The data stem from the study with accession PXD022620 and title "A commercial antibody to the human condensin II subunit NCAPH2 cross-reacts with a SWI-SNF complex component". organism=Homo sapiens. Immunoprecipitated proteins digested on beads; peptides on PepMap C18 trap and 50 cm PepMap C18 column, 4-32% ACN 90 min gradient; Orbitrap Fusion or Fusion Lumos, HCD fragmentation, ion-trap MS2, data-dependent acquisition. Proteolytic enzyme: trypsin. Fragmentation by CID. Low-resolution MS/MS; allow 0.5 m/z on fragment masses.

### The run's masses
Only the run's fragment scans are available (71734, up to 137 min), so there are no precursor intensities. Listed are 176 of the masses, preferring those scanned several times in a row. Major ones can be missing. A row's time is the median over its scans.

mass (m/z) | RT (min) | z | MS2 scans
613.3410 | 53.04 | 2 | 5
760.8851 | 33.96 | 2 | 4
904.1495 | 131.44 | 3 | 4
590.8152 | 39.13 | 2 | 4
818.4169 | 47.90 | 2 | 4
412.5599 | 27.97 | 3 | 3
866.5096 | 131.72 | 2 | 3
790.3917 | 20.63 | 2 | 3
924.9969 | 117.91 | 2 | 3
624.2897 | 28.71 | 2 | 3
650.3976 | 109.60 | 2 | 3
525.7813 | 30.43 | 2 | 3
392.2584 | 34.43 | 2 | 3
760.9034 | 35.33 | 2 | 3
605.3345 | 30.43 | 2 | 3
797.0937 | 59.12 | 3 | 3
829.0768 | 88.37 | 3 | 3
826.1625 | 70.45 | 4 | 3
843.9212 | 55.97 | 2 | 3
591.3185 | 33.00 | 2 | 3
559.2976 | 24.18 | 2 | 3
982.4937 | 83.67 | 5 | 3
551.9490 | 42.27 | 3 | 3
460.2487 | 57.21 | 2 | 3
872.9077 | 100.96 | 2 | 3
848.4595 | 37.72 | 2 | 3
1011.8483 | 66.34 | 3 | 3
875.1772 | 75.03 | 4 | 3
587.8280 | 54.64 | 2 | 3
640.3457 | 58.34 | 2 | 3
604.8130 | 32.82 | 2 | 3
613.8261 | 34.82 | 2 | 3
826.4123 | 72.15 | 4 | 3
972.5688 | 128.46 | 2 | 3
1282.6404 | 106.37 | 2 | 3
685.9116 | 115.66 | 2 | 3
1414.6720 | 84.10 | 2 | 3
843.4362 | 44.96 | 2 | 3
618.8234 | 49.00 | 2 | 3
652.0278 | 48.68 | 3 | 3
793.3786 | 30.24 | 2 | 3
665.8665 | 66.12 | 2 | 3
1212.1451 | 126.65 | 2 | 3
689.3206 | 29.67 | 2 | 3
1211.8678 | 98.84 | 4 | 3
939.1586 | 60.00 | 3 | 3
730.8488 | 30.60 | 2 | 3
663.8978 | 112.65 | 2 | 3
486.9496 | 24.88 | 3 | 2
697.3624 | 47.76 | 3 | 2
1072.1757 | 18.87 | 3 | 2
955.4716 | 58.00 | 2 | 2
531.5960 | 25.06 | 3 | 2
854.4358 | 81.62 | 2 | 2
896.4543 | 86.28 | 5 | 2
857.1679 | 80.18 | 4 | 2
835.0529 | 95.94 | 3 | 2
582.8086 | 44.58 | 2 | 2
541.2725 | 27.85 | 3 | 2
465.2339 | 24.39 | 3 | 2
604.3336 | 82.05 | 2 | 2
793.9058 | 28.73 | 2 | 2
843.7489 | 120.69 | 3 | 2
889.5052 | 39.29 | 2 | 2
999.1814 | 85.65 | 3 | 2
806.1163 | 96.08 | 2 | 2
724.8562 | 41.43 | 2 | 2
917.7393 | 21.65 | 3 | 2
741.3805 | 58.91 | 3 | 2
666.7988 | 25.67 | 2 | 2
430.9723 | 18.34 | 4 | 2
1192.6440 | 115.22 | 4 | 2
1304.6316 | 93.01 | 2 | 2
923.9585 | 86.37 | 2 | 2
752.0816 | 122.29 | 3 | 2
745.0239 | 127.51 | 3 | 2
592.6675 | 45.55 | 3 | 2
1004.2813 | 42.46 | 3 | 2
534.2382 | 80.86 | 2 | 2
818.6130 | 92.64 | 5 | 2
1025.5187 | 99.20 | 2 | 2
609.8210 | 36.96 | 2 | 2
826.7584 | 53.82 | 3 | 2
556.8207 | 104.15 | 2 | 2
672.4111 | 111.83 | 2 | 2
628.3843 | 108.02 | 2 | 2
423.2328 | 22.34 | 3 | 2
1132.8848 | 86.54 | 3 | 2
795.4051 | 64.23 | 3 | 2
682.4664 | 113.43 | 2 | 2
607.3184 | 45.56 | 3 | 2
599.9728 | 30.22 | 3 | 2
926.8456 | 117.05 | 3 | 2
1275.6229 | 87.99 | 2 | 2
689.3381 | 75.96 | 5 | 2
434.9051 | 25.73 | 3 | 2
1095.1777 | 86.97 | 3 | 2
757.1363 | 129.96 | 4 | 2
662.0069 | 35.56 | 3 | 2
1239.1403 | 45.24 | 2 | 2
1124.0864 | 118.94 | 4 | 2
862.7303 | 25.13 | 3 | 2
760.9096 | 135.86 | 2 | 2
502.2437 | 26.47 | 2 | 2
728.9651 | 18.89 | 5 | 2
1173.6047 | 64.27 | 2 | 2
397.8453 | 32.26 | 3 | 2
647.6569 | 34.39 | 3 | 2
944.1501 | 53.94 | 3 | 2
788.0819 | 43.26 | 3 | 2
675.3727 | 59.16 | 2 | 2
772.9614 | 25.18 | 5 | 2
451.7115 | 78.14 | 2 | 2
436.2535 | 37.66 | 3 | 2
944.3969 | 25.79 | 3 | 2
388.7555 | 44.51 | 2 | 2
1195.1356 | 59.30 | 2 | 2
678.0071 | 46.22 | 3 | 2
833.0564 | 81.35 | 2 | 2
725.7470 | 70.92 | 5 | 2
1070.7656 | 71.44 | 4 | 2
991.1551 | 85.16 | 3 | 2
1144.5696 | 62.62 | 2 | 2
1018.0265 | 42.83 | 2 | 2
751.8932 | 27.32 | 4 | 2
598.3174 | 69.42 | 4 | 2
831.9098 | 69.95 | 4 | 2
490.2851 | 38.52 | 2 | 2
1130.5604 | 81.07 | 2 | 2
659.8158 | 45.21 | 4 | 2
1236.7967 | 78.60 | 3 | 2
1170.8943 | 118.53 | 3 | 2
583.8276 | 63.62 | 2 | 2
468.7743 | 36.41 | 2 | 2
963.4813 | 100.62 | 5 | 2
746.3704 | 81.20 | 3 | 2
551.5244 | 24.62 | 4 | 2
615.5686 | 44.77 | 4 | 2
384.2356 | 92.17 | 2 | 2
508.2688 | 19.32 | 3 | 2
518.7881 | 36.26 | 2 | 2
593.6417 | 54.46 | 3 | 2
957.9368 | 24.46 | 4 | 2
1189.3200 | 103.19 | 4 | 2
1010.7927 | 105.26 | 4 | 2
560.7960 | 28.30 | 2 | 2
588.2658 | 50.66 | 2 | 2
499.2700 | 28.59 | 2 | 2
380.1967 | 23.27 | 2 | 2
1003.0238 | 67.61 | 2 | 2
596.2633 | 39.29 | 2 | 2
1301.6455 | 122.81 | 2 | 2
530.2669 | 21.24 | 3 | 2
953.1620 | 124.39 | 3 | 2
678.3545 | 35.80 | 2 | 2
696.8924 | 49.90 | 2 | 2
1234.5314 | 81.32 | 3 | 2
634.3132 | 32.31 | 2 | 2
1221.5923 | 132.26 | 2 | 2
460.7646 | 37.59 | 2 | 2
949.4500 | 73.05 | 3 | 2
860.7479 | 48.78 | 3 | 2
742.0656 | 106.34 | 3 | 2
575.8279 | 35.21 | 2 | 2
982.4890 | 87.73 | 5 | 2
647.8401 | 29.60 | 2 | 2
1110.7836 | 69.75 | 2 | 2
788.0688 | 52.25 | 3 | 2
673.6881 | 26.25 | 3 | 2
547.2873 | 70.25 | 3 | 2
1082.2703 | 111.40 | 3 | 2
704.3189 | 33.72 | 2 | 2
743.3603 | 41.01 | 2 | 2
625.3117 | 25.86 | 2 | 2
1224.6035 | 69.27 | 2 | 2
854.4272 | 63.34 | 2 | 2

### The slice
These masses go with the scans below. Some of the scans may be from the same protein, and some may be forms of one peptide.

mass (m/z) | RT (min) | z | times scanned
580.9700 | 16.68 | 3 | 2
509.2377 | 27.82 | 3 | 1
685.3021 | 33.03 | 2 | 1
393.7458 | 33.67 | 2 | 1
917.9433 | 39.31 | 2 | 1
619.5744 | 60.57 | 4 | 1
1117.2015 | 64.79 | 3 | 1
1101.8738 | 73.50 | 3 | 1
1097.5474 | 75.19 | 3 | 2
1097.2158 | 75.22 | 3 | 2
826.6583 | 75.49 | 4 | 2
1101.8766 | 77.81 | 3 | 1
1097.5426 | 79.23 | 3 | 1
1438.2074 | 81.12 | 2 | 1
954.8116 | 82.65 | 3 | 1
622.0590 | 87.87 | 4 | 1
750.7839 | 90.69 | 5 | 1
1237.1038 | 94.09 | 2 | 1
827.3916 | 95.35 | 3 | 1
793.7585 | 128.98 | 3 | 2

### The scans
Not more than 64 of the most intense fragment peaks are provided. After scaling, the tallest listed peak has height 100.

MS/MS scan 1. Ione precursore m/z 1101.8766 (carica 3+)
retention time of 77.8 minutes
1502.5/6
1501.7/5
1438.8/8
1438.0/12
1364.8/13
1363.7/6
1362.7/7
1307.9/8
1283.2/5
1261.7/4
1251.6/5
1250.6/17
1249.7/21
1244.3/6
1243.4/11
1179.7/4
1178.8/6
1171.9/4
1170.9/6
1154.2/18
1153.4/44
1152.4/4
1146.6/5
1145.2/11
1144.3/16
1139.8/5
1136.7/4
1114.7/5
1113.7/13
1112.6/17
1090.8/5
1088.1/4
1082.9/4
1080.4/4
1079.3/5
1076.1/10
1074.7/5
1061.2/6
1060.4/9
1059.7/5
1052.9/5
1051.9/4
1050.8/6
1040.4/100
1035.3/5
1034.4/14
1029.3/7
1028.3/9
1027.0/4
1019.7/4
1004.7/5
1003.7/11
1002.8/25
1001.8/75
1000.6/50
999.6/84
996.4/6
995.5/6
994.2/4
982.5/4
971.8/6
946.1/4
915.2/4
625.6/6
Peptide matches:
#1 ADNKFN[Deamidated]KEQQNAFYEILHLPNLNEEQR: doubtful
#2 ADNKFNKEQ[Deamidated]QNAFYEILHLPNLNEEQR: doubtful
#3 ADNKFNKEQQN[Deamidated]AFYEILHLPNLNEEQR: doubtful
#4 ADNKFNKEQQ[Deamidated]NAFYEILHLPNLNEEQR: doubtful
Source protein: Immunoglobulin G-binding protein A (spa, P38507, Staphylococcus aureus), a common contaminant, if the peptide is right
Marked peaks, taking the likeliest candidate: 982.5 = y8-NH3+; 999.6 = y8+; 1000.6 = y8+ iso1; 1028.3 = b17++; 1112.6 = y9+; 1113.7 = y9+ iso1; 1144.3 = b19-H2O++; 1153.4 = b19++; 1178.8 = y19++; 1243.4 = y20++; 1249.7 = y10+; 1250.6 = y10+ iso1; 1362.7 = y11+; 1363.7 = y11+ iso1; 1364.8 = y22++; 1438.0 = y23++; 1502.5 = y24++

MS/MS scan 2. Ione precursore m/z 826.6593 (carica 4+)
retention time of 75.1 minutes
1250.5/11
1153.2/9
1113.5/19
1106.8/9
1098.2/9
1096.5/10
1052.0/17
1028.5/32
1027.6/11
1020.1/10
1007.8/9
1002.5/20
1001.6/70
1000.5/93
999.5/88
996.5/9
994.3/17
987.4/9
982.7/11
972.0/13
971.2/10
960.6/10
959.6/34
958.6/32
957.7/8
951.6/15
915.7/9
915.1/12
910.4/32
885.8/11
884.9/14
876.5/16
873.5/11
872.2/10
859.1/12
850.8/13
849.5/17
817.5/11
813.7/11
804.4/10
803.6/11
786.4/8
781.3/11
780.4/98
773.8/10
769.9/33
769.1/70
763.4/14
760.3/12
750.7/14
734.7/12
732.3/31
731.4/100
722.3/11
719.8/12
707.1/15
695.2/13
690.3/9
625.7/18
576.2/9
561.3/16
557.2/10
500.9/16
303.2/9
Peptide matches:
#1 ADNKFNKEQQNAFYEILHLPNLN[Deamidated]EEQR: tentative
#2 ADNKFNKEQQNAFYEILHLPN[Deamidated]LNEEQR: tentative
Source protein: Immunoglobulin G-binding protein A (spa, P38507, Staphylococcus aureus), a common contaminant
Marked peaks, taking the likeliest candidate: 303.2 = y2+; 500.9 = y8++; 561.3 = y4+; 576.2 = b5+; 690.3 = b6+; 731.4 = b18+++; 803.6 = y13++; 884.9 = y14++; 910.4 = y22+++; 958.6 = y15++; 959.6 = y23+++; 971.2 = b16++; 994.3 = y16++; 1000.5 = y8+; 1001.6 = y8+ iso1; 1027.6 = b17++; 1096.5 = b18++ or y9-NH3+; 1113.5 = y9+; 1250.5 = y10+

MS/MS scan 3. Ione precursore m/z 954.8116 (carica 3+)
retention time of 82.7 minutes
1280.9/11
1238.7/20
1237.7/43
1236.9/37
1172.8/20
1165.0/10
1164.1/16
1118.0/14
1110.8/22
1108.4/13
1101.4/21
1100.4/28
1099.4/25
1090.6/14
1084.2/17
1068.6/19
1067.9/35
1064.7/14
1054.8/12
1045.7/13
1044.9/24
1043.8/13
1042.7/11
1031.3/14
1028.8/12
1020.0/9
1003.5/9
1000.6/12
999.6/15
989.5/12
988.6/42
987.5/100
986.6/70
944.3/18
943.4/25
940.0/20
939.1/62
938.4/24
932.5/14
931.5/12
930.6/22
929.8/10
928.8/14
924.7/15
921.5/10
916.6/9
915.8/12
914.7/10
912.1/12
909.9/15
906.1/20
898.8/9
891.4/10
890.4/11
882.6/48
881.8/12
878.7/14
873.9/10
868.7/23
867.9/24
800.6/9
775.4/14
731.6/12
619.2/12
Peptide matches:
#1 FNKEQQNAFYEILHLPN[Deamidated]LTEEQR: tentative
#2 FNKEQQNAFYEILHLPNLTEEQ[Deamidated]R: doubtful
#3 FNKEQQN[Deamidated]AFYEILHLPNLTEEQR: doubtful
#4 FNKEQQ[Deamidated]NAFYEILHLPNLTEEQR: doubtful
Source protein: Immunoglobulin G-binding protein A (spa, P38507, Staphylococcus aureus), a common contaminant, if the peptide is right
Marked peaks, taking the likeliest candidate: 775.4 = y6+ or b6+; 878.7 = y14++; 890.4 = y7+; 987.5 = y8+ or y16++; 1044.9 = y17++ or b17++; 1090.6 = b9-NH3+; 1172.8 = y19++; 1236.9 = y20++; 1237.7 = y10+; 1238.7 = y10+ iso1; 1280.9 = b21++

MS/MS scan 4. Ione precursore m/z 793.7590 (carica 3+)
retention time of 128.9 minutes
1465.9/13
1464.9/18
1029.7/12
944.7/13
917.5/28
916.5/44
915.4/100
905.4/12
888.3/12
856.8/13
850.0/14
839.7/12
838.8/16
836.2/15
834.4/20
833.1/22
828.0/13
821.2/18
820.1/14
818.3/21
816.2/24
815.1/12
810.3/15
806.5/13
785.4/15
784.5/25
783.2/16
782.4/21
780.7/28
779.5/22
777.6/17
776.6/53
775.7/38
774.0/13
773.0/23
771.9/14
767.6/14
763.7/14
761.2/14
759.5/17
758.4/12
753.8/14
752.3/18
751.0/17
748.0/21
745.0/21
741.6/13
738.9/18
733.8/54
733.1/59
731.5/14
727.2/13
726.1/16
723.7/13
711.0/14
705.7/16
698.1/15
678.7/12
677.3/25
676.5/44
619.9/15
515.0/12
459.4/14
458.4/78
Peptide matches:
#1 ADTNLGNILLNVLIPPNMPCTR: tentative
Source protein: Nuclear pore complex protein Nup50 (NUP50, Q9UKX7), if the peptide is right
Marked peaks: 458.4 = y8++; 619.9 = b12++; 676.5 = b13++; 733.1 = b14++; 818.3 = y7+; 821.2 = b16-H2O++; 915.4 = y8+; 916.5 = y8+ iso1; 1464.9 = b14+; 1465.9 = b14+ iso1

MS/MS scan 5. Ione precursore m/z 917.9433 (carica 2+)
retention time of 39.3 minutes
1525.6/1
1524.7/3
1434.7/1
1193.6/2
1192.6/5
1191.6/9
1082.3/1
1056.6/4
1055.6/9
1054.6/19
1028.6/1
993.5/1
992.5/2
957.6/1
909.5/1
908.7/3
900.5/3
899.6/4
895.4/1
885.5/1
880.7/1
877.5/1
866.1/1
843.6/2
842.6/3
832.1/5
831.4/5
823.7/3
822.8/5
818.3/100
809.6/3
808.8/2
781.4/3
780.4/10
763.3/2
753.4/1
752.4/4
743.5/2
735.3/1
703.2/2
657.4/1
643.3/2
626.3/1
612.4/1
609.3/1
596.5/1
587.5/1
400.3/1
Peptide matches:
#1 GDQENVHPDVMLVQPR at M+1: leaning
#2 GDQEN[Deamidated]VHPDVMLVQPR: doubtful
Source protein: Importin subunit beta-1 (KPNB1, Q14974), if the peptide is right
Marked peaks, taking the likeliest candidate: 400.3 = y3+; 612.4 = y5+; 743.5 = y6+; 752.4 = a7+; 780.4 = b7+; 781.4 = b7+ iso1; 831.4 = y14++; 842.6 = y7+; 843.6 = y7+ iso1; 908.7 = precursor-H2O++; 992.5 = b9+; 993.5 = b9+ iso1; 1054.6 = y9+; 1055.6 = y9+ iso1; 1191.6 = y10+; 1192.6 = y10+ iso1; 1434.7 = b13+

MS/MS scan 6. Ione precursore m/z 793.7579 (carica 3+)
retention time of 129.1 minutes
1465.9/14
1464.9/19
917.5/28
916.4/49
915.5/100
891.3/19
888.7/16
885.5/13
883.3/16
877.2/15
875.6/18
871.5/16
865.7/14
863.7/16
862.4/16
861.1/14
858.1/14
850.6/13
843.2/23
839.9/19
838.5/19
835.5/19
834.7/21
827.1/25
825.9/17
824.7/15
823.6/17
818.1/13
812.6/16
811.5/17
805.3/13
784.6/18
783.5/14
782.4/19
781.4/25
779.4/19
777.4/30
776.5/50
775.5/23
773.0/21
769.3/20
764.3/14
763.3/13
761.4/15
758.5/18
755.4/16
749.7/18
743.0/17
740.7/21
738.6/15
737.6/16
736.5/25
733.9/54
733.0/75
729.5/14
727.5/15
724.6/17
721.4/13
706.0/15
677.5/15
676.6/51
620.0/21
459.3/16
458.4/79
Peptide matches:
#1 ADTNLGNILLNVLIPPNMPCTR: tentative
Source protein: Nuclear pore complex protein Nup50 (NUP50, Q9UKX7), if the peptide is right
Marked peaks: 458.4 = y8++; 620.0 = b12++; 676.6 = b13++; 721.4 = y6+; 733.0 = b14++; 781.4 = b15++ or b8-H2O+; 915.5 = y8+; 916.4 = y8+ iso1; 1464.9 = b14+; 1465.9 = b14+ iso1

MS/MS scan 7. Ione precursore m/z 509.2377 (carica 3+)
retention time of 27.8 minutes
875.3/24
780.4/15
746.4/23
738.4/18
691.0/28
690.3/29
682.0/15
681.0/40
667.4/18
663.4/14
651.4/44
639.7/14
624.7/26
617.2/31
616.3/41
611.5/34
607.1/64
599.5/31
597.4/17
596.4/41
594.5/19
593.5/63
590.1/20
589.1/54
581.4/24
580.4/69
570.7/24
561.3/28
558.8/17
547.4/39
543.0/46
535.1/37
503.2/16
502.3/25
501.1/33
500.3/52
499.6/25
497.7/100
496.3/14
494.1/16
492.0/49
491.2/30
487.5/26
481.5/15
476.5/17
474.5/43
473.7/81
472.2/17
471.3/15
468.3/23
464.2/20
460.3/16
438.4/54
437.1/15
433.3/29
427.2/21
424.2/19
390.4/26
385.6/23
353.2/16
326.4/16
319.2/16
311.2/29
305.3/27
Peptide matches:
#1 RLDECEEAFQGTK: fairly confident
Source protein: Proteasome activator complex subunit 3 (PSME3, P61289)
Marked peaks: 305.3 = y3+; 326.4 = y6++; 433.3 = y4+; 438.4 = b7++; 473.7 = b8++; 496.3 = b4-H2O+; 547.4 = b9++; 580.4 = y5+; 581.4 = y5+ iso1; 611.5 = b10++; 651.4 = y6+; 690.3 = b12++; 746.4 = b6+; 780.4 = y7+; 875.3 = b7+

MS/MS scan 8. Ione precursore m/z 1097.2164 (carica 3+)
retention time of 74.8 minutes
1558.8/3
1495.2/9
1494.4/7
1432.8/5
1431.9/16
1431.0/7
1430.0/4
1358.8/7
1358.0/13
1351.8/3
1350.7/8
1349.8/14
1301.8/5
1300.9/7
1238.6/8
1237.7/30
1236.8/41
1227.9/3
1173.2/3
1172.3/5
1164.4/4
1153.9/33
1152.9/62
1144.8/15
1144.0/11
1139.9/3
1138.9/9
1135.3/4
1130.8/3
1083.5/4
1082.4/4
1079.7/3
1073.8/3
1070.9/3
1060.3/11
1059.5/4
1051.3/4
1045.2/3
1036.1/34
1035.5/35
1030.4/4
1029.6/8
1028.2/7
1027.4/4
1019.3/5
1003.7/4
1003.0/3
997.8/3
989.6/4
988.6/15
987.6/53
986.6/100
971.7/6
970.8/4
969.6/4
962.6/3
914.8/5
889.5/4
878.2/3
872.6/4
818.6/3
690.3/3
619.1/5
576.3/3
Peptide matches:
#1 ADNKFNKEQQNAFYEILHLPNLTEEQR: confident
Source protein: Immunoglobulin G-binding protein A (spa, P38507, Staphylococcus aureus), a common contaminant
Marked peaks: 576.3 = b5+; 690.3 = b6+; 818.6 = b7+; 878.2 = y14++; 889.5 = y7+; 986.6 = y8+; 987.6 = y8+ iso1; 1035.5 = y25+++; 1144.0 = b19-H2O++; 1152.9 = b19++; 1172.3 = y19++; 1236.8 = y10+ or y20++; 1349.8 = y11+; 1350.7 = y11+ iso1; 1358.0 = y22++; 1430.0 = b24++; 1494.4 = b25++; 1495.2 = y24++

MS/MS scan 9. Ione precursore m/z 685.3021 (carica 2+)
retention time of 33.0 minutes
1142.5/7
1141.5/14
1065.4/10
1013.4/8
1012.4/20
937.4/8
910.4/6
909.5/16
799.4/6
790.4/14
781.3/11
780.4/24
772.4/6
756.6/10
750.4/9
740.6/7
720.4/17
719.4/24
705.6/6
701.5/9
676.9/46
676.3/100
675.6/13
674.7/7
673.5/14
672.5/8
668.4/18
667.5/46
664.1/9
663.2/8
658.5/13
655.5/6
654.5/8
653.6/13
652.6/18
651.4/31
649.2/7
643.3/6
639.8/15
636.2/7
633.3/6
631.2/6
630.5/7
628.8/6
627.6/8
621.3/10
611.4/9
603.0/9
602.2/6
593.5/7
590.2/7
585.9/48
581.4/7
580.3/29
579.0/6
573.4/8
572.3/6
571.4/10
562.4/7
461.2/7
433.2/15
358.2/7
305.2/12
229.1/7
Compared with scan 7, the neutral mass is about 156.10 Da lighter. The peaks in common include that scan's y3+, y4+, y5+, y6+ and y7+. Moved by the same mass: that scan's b6+ to 590.2 (b5+ here), b7+ to 719.4 (b6+ here).
Peptide matches:
#1 LDECEEAFQGTK: fairly confident
Source protein: Proteasome activator complex subunit 3 (PSME3, P61289)
Marked peaks: 229.1 = b2+; 305.2 = y3+; 358.2 = b3+; 433.2 = y4+; 461.2 = b4+; 571.4 = y10++; 580.3 = y5+; 581.4 = y5+ iso1; 590.2 = b5+; 633.3 = y6-H2O+; 651.4 = y6+; 676.3 = precursor-H2O++; 719.4 = b6+; 772.4 = b7-H2O+; 780.4 = y7+; 781.3 = y7+ iso1; 790.4 = b7+; 909.5 = y8+; 910.4 = y8+ iso1; 937.4 = b8+; 1012.4 = y9+; 1013.4 = y9+ iso1; 1065.4 = b9+; 1141.5 = y10+; 1142.5 = y10+ iso1

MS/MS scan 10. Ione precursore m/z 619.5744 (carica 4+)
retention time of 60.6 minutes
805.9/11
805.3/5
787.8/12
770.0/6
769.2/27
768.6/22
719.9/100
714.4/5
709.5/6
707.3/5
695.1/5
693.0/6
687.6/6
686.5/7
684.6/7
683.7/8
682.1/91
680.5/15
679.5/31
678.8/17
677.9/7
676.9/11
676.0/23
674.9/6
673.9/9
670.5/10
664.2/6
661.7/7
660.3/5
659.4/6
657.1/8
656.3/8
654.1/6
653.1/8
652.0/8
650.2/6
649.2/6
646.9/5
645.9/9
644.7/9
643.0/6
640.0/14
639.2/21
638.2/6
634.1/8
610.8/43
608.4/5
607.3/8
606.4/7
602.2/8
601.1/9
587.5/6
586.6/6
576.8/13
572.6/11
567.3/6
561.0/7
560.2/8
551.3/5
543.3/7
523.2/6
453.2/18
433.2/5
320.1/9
Peptide matches:
#1 N[Deamidated]GFIQSLKDDPSQSANLLAEAKK: fairly confident
Source protein: Immunoglobulin G-binding protein A (spa, P38507, Staphylococcus aureus), a common contaminant
Marked peaks: 320.1 = b3+; 433.2 = b4+; 453.2 = y13+++; 572.6 = y16+++; 639.2 = y18+++; 659.4 = y6+; 678.8 = y13++; 682.1 = y19+++; 719.9 = y20+++; 768.6 = y21+++

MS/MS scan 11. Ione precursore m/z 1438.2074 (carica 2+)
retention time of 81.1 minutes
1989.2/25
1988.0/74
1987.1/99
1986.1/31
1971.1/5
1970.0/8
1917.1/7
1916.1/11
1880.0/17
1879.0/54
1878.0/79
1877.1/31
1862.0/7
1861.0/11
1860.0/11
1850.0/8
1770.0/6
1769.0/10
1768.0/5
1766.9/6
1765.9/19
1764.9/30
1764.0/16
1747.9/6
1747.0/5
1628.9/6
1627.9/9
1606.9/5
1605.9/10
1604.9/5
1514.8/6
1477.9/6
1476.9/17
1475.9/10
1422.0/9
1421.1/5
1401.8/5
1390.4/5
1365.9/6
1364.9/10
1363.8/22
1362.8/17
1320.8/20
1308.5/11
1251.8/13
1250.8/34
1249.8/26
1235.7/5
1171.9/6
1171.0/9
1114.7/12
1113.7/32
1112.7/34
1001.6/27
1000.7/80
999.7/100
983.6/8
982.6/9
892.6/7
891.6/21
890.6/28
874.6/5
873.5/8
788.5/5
Peptide matches:
#1 FNKEQQN[Deamidated]AFYEILHLPNLNEEQR: tentative
#2 FN[Deamidated]KEQQNAFYEILHLPNLNEEQR: doubtful
#3 FNKEQ[Deamidated]QNAFYEILHLPNLNEEQR: doubtful
Source protein: Immunoglobulin G-binding protein A (spa, P38507, Staphylococcus aureus), a common contaminant
Marked peaks, taking the likeliest candidate: 788.5 = y6+; 873.5 = b7-NH3+; 874.6 = b7-NH3+ iso1; 890.6 = b7+; 982.6 = y8-NH3+; 999.7 = y8+; 1000.7 = y8+ iso1; 1112.7 = y9+; 1249.8 = y10+; 1362.8 = y11+; 1475.9 = y12+; 1604.9 = y13+; 1747.0 = b14-NH3+; 1747.9 = b14-NH3+ iso1; 1764.0 = b14+; 1860.0 = b15-NH3+; 1861.0 = b15-NH3+ iso1; 1877.1 = b15+; 1986.1 = y16+

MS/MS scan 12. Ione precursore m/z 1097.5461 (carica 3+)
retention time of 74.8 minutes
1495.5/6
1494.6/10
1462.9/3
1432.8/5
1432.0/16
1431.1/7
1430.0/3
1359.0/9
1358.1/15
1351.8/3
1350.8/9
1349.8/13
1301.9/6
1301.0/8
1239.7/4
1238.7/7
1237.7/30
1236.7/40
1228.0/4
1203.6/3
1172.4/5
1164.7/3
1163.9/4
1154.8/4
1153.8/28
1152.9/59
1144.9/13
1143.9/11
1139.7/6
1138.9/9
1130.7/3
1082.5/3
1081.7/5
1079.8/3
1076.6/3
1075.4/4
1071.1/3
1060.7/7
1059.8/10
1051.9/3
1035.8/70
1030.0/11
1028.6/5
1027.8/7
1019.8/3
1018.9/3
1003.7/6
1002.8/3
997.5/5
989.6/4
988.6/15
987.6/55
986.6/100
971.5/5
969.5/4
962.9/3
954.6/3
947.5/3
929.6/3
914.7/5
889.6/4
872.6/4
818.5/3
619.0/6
Relative to scan 8, the neutral mass is about 0.99 Da heavier. Recurring here: that scan's b7+, b19++, b25++, y7+, y8+, y11+ and y22++.
Peptide matches:
#1 ADNKFNKEQQN[Deamidated]AFYEILHLPNLTEEQR: tentative
#2 ADNKFNKEQ[Deamidated]QNAFYEILHLPNLTEEQR: doubtful
#3 ADNKFNKEQQ[Deamidated]NAFYEILHLPNLTEEQR: doubtful
Source protein: Immunoglobulin G-binding protein A (spa, P38507, Staphylococcus aureus), a common contaminant, if the peptide is right
Marked peaks, taking the likeliest candidate: 818.5 = b7+; 889.6 = y7+; 929.6 = b8-H2O+; 947.5 = b8+; 971.5 = b16++; 986.6 = y8+; 987.6 = y8+ iso1; 1030.0 = y25-H2O+++ or y25-NH3+++; 1035.8 = y25+++ or y17-H2O++; 1081.7 = y9-H2O+; 1082.5 = y9-H2O+ iso1; 1152.9 = b19++; 1203.6 = b10+; 1236.7 = y10+; 1237.7 = y10+ iso1; 1349.8 = y11+; 1350.8 = y11+ iso1; 1358.1 = y22++; 1432.0 = y23++; 1462.9 = y12+; 1494.6 = b25++

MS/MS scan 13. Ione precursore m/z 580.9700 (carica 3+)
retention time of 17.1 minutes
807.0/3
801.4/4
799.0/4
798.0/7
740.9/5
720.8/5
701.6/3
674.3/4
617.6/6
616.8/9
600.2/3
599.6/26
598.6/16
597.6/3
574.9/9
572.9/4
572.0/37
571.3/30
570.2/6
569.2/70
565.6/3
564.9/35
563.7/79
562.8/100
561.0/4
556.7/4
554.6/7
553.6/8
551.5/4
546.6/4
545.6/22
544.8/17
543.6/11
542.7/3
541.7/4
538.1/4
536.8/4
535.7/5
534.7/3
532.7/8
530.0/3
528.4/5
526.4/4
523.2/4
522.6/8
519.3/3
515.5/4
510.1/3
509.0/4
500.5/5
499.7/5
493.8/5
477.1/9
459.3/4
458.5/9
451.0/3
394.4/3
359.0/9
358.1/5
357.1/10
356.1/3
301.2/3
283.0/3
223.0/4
Peptide matches:
#1 EDNKKPGKEDGNKPGK: fairly confident
Source protein: Immunoglobulin G-binding protein A (spa, P38507, Staphylococcus aureus), a common contaminant
Marked peaks: 301.2 = y3+; 357.1 = b6++; 359.0 = b3+; 571.3 = b10++; 574.9 = precursor-H2O+++; 599.6 = b11++

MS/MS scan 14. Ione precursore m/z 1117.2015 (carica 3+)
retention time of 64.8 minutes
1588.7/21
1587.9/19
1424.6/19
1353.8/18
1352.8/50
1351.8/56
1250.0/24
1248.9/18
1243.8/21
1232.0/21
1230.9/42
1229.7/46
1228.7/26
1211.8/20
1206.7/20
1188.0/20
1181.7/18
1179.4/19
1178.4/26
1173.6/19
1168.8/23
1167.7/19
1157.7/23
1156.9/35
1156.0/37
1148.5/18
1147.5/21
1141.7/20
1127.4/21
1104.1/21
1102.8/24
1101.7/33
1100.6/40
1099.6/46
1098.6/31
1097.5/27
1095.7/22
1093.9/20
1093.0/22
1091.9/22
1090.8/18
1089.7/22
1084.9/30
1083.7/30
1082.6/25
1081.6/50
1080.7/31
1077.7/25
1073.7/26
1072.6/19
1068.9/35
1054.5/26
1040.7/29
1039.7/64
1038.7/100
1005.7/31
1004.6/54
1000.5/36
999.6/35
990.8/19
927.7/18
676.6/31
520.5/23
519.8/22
Peptide matches:
#1 TYEQIKVDENENCSSLGSPSEPPQTLDLVR at M+1: leaning
Source protein: Regulation of nuclear pre-mRNA domain-containing protein 1A (RPRD1A, Q96P16), if the peptide is right
Marked peaks: 519.8 = y9++; 676.6 = y12++; 927.7 = b16++; 999.6 = b18++; 1000.5 = y19++; 1038.7 = y9+; 1039.7 = y9+ iso1; 1091.9 = b20++; 1156.0 = b21++; 1167.7 = y10+; 1351.8 = y12+; 1352.8 = y12+ iso1; 1424.6 = b26++; 1587.9 = b29++

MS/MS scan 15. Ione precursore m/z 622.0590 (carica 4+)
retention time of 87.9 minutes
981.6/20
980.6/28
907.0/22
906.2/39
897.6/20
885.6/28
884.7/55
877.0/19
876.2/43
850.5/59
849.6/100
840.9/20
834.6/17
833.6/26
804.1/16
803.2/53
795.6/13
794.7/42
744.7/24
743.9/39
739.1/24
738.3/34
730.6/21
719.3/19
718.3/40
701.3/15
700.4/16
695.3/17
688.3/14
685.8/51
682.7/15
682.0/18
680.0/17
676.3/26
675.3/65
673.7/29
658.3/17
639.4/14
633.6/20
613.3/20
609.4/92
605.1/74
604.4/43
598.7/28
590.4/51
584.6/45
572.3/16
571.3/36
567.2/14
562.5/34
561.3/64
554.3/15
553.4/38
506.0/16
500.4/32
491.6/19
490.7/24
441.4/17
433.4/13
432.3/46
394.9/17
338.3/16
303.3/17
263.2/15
Peptide matches:
#1 EQQNAFYEILHLPNLNEEQR: confident
Source protein: Immunoglobulin G-binding protein A (spa, P38507, Staphylococcus aureus), a common contaminant
Marked peaks: 303.3 = y2+; 338.3 = y5++; 394.9 = y6++; 432.3 = y3+; 433.4 = y3+ iso1; 500.4 = b4+ or y8++; 561.3 = y4+; 571.3 = b5+; 572.3 = b5+ iso1; 590.4 = y14+++; 639.4 = y15+++; 658.3 = y5-NH3+; 675.3 = y5+; 676.3 = y5+ iso1; 682.0 = y11++; 700.4 = b6-H2O+; 718.3 = b6+; 719.3 = b6+ iso1; 738.3 = y12++; 743.9 = b12++; 803.2 = y13++; 849.6 = b14++; 884.7 = y14++; 906.2 = b15++

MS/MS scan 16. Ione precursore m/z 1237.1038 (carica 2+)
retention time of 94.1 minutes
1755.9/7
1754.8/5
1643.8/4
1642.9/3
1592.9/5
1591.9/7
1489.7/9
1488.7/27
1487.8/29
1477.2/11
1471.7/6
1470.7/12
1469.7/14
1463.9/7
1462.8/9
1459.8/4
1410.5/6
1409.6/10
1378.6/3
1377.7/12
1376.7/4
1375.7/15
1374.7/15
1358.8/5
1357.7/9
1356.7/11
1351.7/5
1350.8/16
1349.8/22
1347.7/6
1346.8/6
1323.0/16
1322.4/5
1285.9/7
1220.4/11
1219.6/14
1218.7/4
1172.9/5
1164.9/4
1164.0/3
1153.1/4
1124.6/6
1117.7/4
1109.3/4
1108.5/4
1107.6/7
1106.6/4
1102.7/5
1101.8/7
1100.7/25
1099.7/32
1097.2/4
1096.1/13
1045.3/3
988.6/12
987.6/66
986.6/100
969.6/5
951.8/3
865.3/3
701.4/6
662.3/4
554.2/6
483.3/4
Peptide matches:
#1 EQQN[Deamidated]AFYEILHLPNLTEEQR: tentative
#2 EQQ[Deamidated]NAFYEILHLPNLTEEQR: doubtful
#3 EQ[Deamidated]QNAFYEILHLPNLTEEQR: doubtful
Source protein: Immunoglobulin G-binding protein A (spa, P38507, Staphylococcus aureus), a common contaminant
Marked peaks, taking the likeliest candidate: 483.3 = b4-H2O+; 554.2 = b5-H2O+; 662.3 = y5+; 701.4 = b6-H2O+; 865.3 = b7-NH3+; 969.6 = y8-NH3+; 986.6 = y8+; 987.6 = y8+ iso1; 1099.7 = y9+; 1100.7 = y9+ iso1; 1106.6 = b9-H2O+; 1107.6 = b9-NH3+; 1108.5 = b9-NH3+ iso1; 1124.6 = b9+; 1172.9 = y19++; 1218.7 = y10-H2O+; 1219.6 = b10-H2O+; 1220.4 = b10-H2O+ iso1; 1349.8 = y11+; 1350.8 = y11+ iso1; 1356.7 = b11-H2O+; 1374.7 = b11+; 1375.7 = b11+ iso1; 1459.8 = a12+; 1462.8 = y12+; 1463.9 = y12+ iso1; 1469.7 = b12-H2O+; 1487.8 = b12+; 1488.7 = b12+ iso1; 1591.9 = y13+; 1592.9 = y13+ iso1; 1754.8 = y14+

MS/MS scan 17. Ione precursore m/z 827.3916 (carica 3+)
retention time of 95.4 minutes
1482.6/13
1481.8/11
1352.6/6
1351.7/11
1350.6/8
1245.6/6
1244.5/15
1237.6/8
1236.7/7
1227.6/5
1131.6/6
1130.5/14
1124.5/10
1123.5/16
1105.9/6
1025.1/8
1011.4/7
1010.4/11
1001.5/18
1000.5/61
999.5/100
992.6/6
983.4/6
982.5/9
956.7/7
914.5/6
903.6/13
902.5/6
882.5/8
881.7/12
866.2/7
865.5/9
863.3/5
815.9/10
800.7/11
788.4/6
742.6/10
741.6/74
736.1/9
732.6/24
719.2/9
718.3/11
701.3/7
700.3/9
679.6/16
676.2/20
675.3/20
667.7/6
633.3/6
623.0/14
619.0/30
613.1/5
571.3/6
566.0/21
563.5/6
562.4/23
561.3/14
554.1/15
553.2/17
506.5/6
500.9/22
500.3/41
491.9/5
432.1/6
Peptide matches:
#1 EQQNAFYEILNMPNLNEEQR: confident
Source protein: Immunoglobulin G-binding protein A (spa, P38507, Staphylococcus aureus), a common contaminant
Marked peaks: 432.1 = y3+; 500.3 = b4+ or y8++; 553.2 = b5-H2O+; 561.3 = y4+; 562.4 = b9++; 566.0 = y9++; 571.3 = b5+; 619.0 = b10++; 623.0 = y10++; 675.3 = y5+; 676.2 = b11++; 679.6 = y11++; 700.3 = b6-H2O+; 718.3 = b6+; 732.6 = b12-H2O++; 736.1 = y12++; 741.6 = b12++; 788.4 = y6+; 800.7 = y13++; 902.5 = y7+; 903.6 = b15++; 999.5 = y8+; 1000.5 = y8+ iso1; 1010.4 = b8+; 1011.4 = b8+ iso1; 1025.1 = b17++; 1123.5 = b9+; 1124.5 = b9+ iso1; 1130.5 = y9+; 1131.6 = y9+ iso1; 1227.6 = y10-NH3+; 1236.7 = b10+; 1244.5 = y10+; 1245.6 = y10+ iso1; 1350.6 = b11+; 1481.8 = b12+

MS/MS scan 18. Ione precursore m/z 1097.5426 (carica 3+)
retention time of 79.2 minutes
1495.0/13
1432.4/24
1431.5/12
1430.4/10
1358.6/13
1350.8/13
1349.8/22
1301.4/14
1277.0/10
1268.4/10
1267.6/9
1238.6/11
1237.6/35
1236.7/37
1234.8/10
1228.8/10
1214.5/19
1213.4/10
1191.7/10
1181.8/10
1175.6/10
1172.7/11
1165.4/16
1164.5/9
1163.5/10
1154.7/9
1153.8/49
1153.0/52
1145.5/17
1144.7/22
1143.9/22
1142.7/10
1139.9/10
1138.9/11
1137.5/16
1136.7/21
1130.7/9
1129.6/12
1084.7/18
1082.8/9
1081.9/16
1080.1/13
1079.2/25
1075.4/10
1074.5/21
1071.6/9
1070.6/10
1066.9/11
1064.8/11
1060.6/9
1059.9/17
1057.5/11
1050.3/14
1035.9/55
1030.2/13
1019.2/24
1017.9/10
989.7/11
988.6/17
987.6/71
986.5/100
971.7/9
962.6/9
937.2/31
Peptide matches:
#1 ADNKFNKEQQN[Deamidated]AFYEILHLPNLTEEQR: doubtful
#2 ADNKFNKEQQ[Deamidated]NAFYEILHLPNLTEEQR: doubtful
#3 ADNKFNKEQ[Deamidated]QNAFYEILHLPNLTEEQR: doubtful
#4 ADNKFNKEQQNAFYEILHLPN[Deamidated]LTEEQR: doubtful
Source protein: Immunoglobulin G-binding protein A (spa, P38507, Staphylococcus aureus), a common contaminant, if the peptide is right
Marked peaks, taking the likeliest candidate: 971.7 = b16++; 986.5 = y8+; 987.6 = y8+ iso1; 1035.9 = y25+++; 1153.0 = b19++; 1172.7 = y19++; 1236.7 = y10+; 1237.6 = y10+ iso1; 1301.4 = y21++; 1349.8 = y11+; 1350.8 = y11+ iso1; 1430.4 = b24++; 1495.0 = b25++

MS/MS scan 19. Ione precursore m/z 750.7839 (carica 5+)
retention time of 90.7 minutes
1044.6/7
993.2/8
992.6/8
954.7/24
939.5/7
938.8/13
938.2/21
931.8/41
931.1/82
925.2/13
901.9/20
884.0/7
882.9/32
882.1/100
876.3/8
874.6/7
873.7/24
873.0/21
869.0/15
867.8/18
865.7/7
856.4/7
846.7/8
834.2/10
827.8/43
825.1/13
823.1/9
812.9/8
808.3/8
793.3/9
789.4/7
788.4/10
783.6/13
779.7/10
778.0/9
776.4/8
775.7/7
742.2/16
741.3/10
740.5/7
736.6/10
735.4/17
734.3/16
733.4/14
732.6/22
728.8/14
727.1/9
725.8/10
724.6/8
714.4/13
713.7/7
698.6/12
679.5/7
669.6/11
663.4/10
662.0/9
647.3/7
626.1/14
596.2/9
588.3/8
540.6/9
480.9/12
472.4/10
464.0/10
Peptide matches:
#1 FNKEQQNAFYEILHLPNLTEEQRN[Deamidated]GFIQSLK: doubtful
#2 FNKEQQNAFYEILHLPN[Deamidated]LTEEQRNGFIQSLK: doubtful
#3 FNKEQQ[Deamidated]NAFYEILHLPNLTEEQRNGFIQSLK: doubtful
#4 FN[Deamidated]KEQQNAFYEILHLPNLTEEQRNGFIQSLK: doubtful
Source protein: Immunoglobulin G-binding protein A (spa, P38507, Staphylococcus aureus), a common contaminant, if the peptide is right
Marked peaks, taking the likeliest candidate: 480.9 = b8++; 588.3 = y5+; 647.3 = b5+; 735.4 = y6+; 827.8 = y21+++; 882.1 = b14++ or y22+++; 931.1 = y23+++; 938.2 = y16++

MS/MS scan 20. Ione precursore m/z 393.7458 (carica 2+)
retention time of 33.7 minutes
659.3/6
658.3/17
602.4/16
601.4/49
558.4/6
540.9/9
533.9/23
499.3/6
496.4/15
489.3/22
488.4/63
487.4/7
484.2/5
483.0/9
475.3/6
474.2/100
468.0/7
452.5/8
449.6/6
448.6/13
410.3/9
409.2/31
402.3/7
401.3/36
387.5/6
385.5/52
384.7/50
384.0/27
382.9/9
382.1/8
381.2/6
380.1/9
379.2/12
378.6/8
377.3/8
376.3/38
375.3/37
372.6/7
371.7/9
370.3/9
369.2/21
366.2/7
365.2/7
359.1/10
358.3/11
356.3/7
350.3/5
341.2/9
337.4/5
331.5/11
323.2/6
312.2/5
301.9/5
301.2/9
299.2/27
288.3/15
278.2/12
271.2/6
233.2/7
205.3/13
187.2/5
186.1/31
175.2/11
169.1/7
Peptide matches:
#1 ANLSLLR: fairly confident
Marked peaks: 169.1 = b2-NH3+; 175.2 = y1+; 186.1 = b2+; 288.3 = y2+; 299.2 = b3+; 301.2 = y5++; 358.3 = y6++ or a4+; 384.7 = precursor-H2O++; 401.3 = y3+; 402.3 = y3+ iso1; 488.4 = y4+; 489.3 = y4+ iso1; 499.3 = b5+; 601.4 = y5+; 602.4 = y5+ iso1

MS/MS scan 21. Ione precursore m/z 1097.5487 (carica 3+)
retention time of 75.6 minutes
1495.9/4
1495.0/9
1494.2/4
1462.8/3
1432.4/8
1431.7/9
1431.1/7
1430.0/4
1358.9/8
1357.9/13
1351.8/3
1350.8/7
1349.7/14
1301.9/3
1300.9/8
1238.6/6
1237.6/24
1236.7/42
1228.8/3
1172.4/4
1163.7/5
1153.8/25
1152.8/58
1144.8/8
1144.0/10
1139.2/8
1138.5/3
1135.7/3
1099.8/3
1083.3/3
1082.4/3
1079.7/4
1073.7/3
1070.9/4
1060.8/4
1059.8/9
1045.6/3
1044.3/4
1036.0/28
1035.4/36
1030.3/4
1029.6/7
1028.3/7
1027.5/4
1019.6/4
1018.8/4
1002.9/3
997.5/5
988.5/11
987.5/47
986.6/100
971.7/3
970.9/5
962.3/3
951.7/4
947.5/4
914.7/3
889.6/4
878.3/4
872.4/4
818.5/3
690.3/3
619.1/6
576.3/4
Peptide matches:
#1 ADNKFNKEQQNAFYEILHLPNLTEEQR at M+1: fairly confident
Source protein: Immunoglobulin G-binding protein A (spa, P38507, Staphylococcus aureus), a common contaminant
Marked peaks: 576.3 = b5+; 690.3 = b6+; 818.5 = b7+; 872.4 = y7-NH3+; 889.6 = y7+; 914.7 = b15++; 947.5 = b8+; 951.7 = y15++; 986.6 = y8+; 987.5 = y8+ iso1; 1027.5 = b17++; 1035.4 = y25+++ or y17-H2O++; 1044.3 = y17++; 1144.0 = b19-H2O++ or b19-NH3++; 1152.8 = b19++; 1172.4 = y19++; 1236.7 = y10+; 1237.6 = y10+ iso1; 1300.9 = y21++; 1349.7 = y11+; 1350.8 = y11+ iso1; 1357.9 = y22++; 1430.0 = b24++; 1462.8 = y12+

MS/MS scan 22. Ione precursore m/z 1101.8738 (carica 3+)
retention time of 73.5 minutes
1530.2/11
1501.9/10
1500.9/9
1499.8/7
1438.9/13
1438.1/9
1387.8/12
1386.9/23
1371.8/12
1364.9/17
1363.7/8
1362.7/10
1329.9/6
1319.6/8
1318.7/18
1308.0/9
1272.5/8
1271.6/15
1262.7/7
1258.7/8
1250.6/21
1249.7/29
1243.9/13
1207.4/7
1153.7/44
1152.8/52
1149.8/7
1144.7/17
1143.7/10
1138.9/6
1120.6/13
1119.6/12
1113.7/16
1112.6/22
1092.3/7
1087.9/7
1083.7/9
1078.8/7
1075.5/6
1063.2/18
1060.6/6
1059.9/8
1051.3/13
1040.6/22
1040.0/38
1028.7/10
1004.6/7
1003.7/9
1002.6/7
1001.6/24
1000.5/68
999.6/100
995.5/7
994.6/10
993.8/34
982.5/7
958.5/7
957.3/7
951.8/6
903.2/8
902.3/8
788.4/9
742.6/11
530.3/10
Peptide matches:
#1 ADNKFNKEQQN[Deamidated]AFYEILHLPNLNEEQR: tentative
#2 ADNKFNKEQQNAFYEILHLPN[Deamidated]LNEEQR: doubtful
Source protein: Immunoglobulin G-binding protein A (spa, P38507, Staphylococcus aureus), a common contaminant, if the peptide is right
Marked peaks, taking the likeliest candidate: 788.4 = y6+; 902.3 = y7+; 982.5 = y8-NH3+; 993.8 = y16++; 999.6 = y8+; 1000.5 = y8+ iso1; 1040.0 = y25+++; 1051.3 = y17++; 1075.5 = b9+; 1112.6 = y9+; 1113.7 = y9+ iso1; 1152.8 = b19++; 1243.9 = y20++; 1249.7 = y10+; 1250.6 = y10+ iso1; 1258.7 = b21++; 1308.0 = y21++; 1318.7 = b11+; 1319.6 = b11+ iso1; 1362.7 = y11+; 1363.7 = y11+ iso1; 1364.9 = y22++; 1371.8 = b12-H2O+; 1438.1 = y23++

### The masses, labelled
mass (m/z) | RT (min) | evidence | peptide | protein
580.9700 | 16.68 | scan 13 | EDNKKPGKEDGNKPGK | spa of Staphylococcus aureus, a contaminant
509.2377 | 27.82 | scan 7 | RLDECEEAFQGTK | PSME3
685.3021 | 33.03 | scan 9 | LDECEEAFQGTK | PSME3
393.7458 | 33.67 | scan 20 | ANLSLLR | -
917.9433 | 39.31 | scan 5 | GDQENVHPDVMLVQPR at M+1 (uncertain) | KPNB1, if the peptide is right
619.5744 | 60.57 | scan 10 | N[Deamidated]GFIQSLKDDPSQSANLLAEAKK | spa of Staphylococcus aureus, a contaminant
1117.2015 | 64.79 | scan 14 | TYEQIKVDENENCSSLGSPSEPPQTLDLVR at M+1 (uncertain) | RPRD1A, if the peptide is right
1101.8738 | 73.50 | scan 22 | ADNKFNKEQQN[Deamidated]AFYEILHLPNLNEEQR (uncertain) | spa of Staphylococcus aureus, a contaminant, if the peptide is right
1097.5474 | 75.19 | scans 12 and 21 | ADNKFNKEQQNAFYEILHLPNLTEEQR at M+1 | spa of Staphylococcus aureus, a contaminant
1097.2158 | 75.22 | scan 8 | ADNKFNKEQQNAFYEILHLPNLTEEQR | spa of Staphylococcus aureus, a contaminant
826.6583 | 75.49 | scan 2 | ADNKFNKEQQNAFYEILHLPNLN[Deamidated]EEQR (site uncertain) | spa of Staphylococcus aureus, a contaminant
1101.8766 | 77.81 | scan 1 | ADNKFN[Deamidated]KEQQNAFYEILHLPNLNEEQR (only a guess) | spa of Staphylococcus aureus, a contaminant, if the peptide is right
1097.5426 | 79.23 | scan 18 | ADNKFNKEQQN[Deamidated]AFYEILHLPNLTEEQR (only a guess) | spa of Staphylococcus aureus, a contaminant, if the peptide is right
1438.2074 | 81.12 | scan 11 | FNKEQQN[Deamidated]AFYEILHLPNLNEEQR (site uncertain) | spa of Staphylococcus aureus, a contaminant
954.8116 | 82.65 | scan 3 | FNKEQQNAFYEILHLPN[Deamidated]LTEEQR (uncertain) | spa of Staphylococcus aureus, a contaminant, if the peptide is right
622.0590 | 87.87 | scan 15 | EQQNAFYEILHLPNLNEEQR | spa of Staphylococcus aureus, a contaminant
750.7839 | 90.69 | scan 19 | FNKEQQNAFYEILHLPNLTEEQRN[Deamidated]GFIQSLK (only a guess) | spa of Staphylococcus aureus, a contaminant, if the peptide is right
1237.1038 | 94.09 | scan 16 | EQQN[Deamidated]AFYEILHLPNLTEEQR (site uncertain) | spa of Staphylococcus aureus, a contaminant
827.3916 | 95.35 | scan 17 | EQQNAFYEILNMPNLNEEQR | spa of Staphylococcus aureus, a contaminant
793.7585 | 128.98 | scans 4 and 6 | ADTNLGNILLNVLIPPNMPCTR (uncertain) | NUP50, if the peptide is right

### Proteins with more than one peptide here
- Scans 2, 8, 10, 11, 13, 15, 16, 17 and 21: 8 peptides of Immunoglobulin G-binding protein A (spa, P38507, Staphylococcus aureus), a common contaminant. These scans cover residues 161-203, 212-238, 270-296 and 353-368 of its 508 residues. Scans 1, 3, 12, 18, 19 and 22 may belong here too.
- Scans 7 and 9: 2 peptides of Proteasome activator complex subunit 3 (PSME3, P61289). These scans cover residues 88-100 of its 254 residues.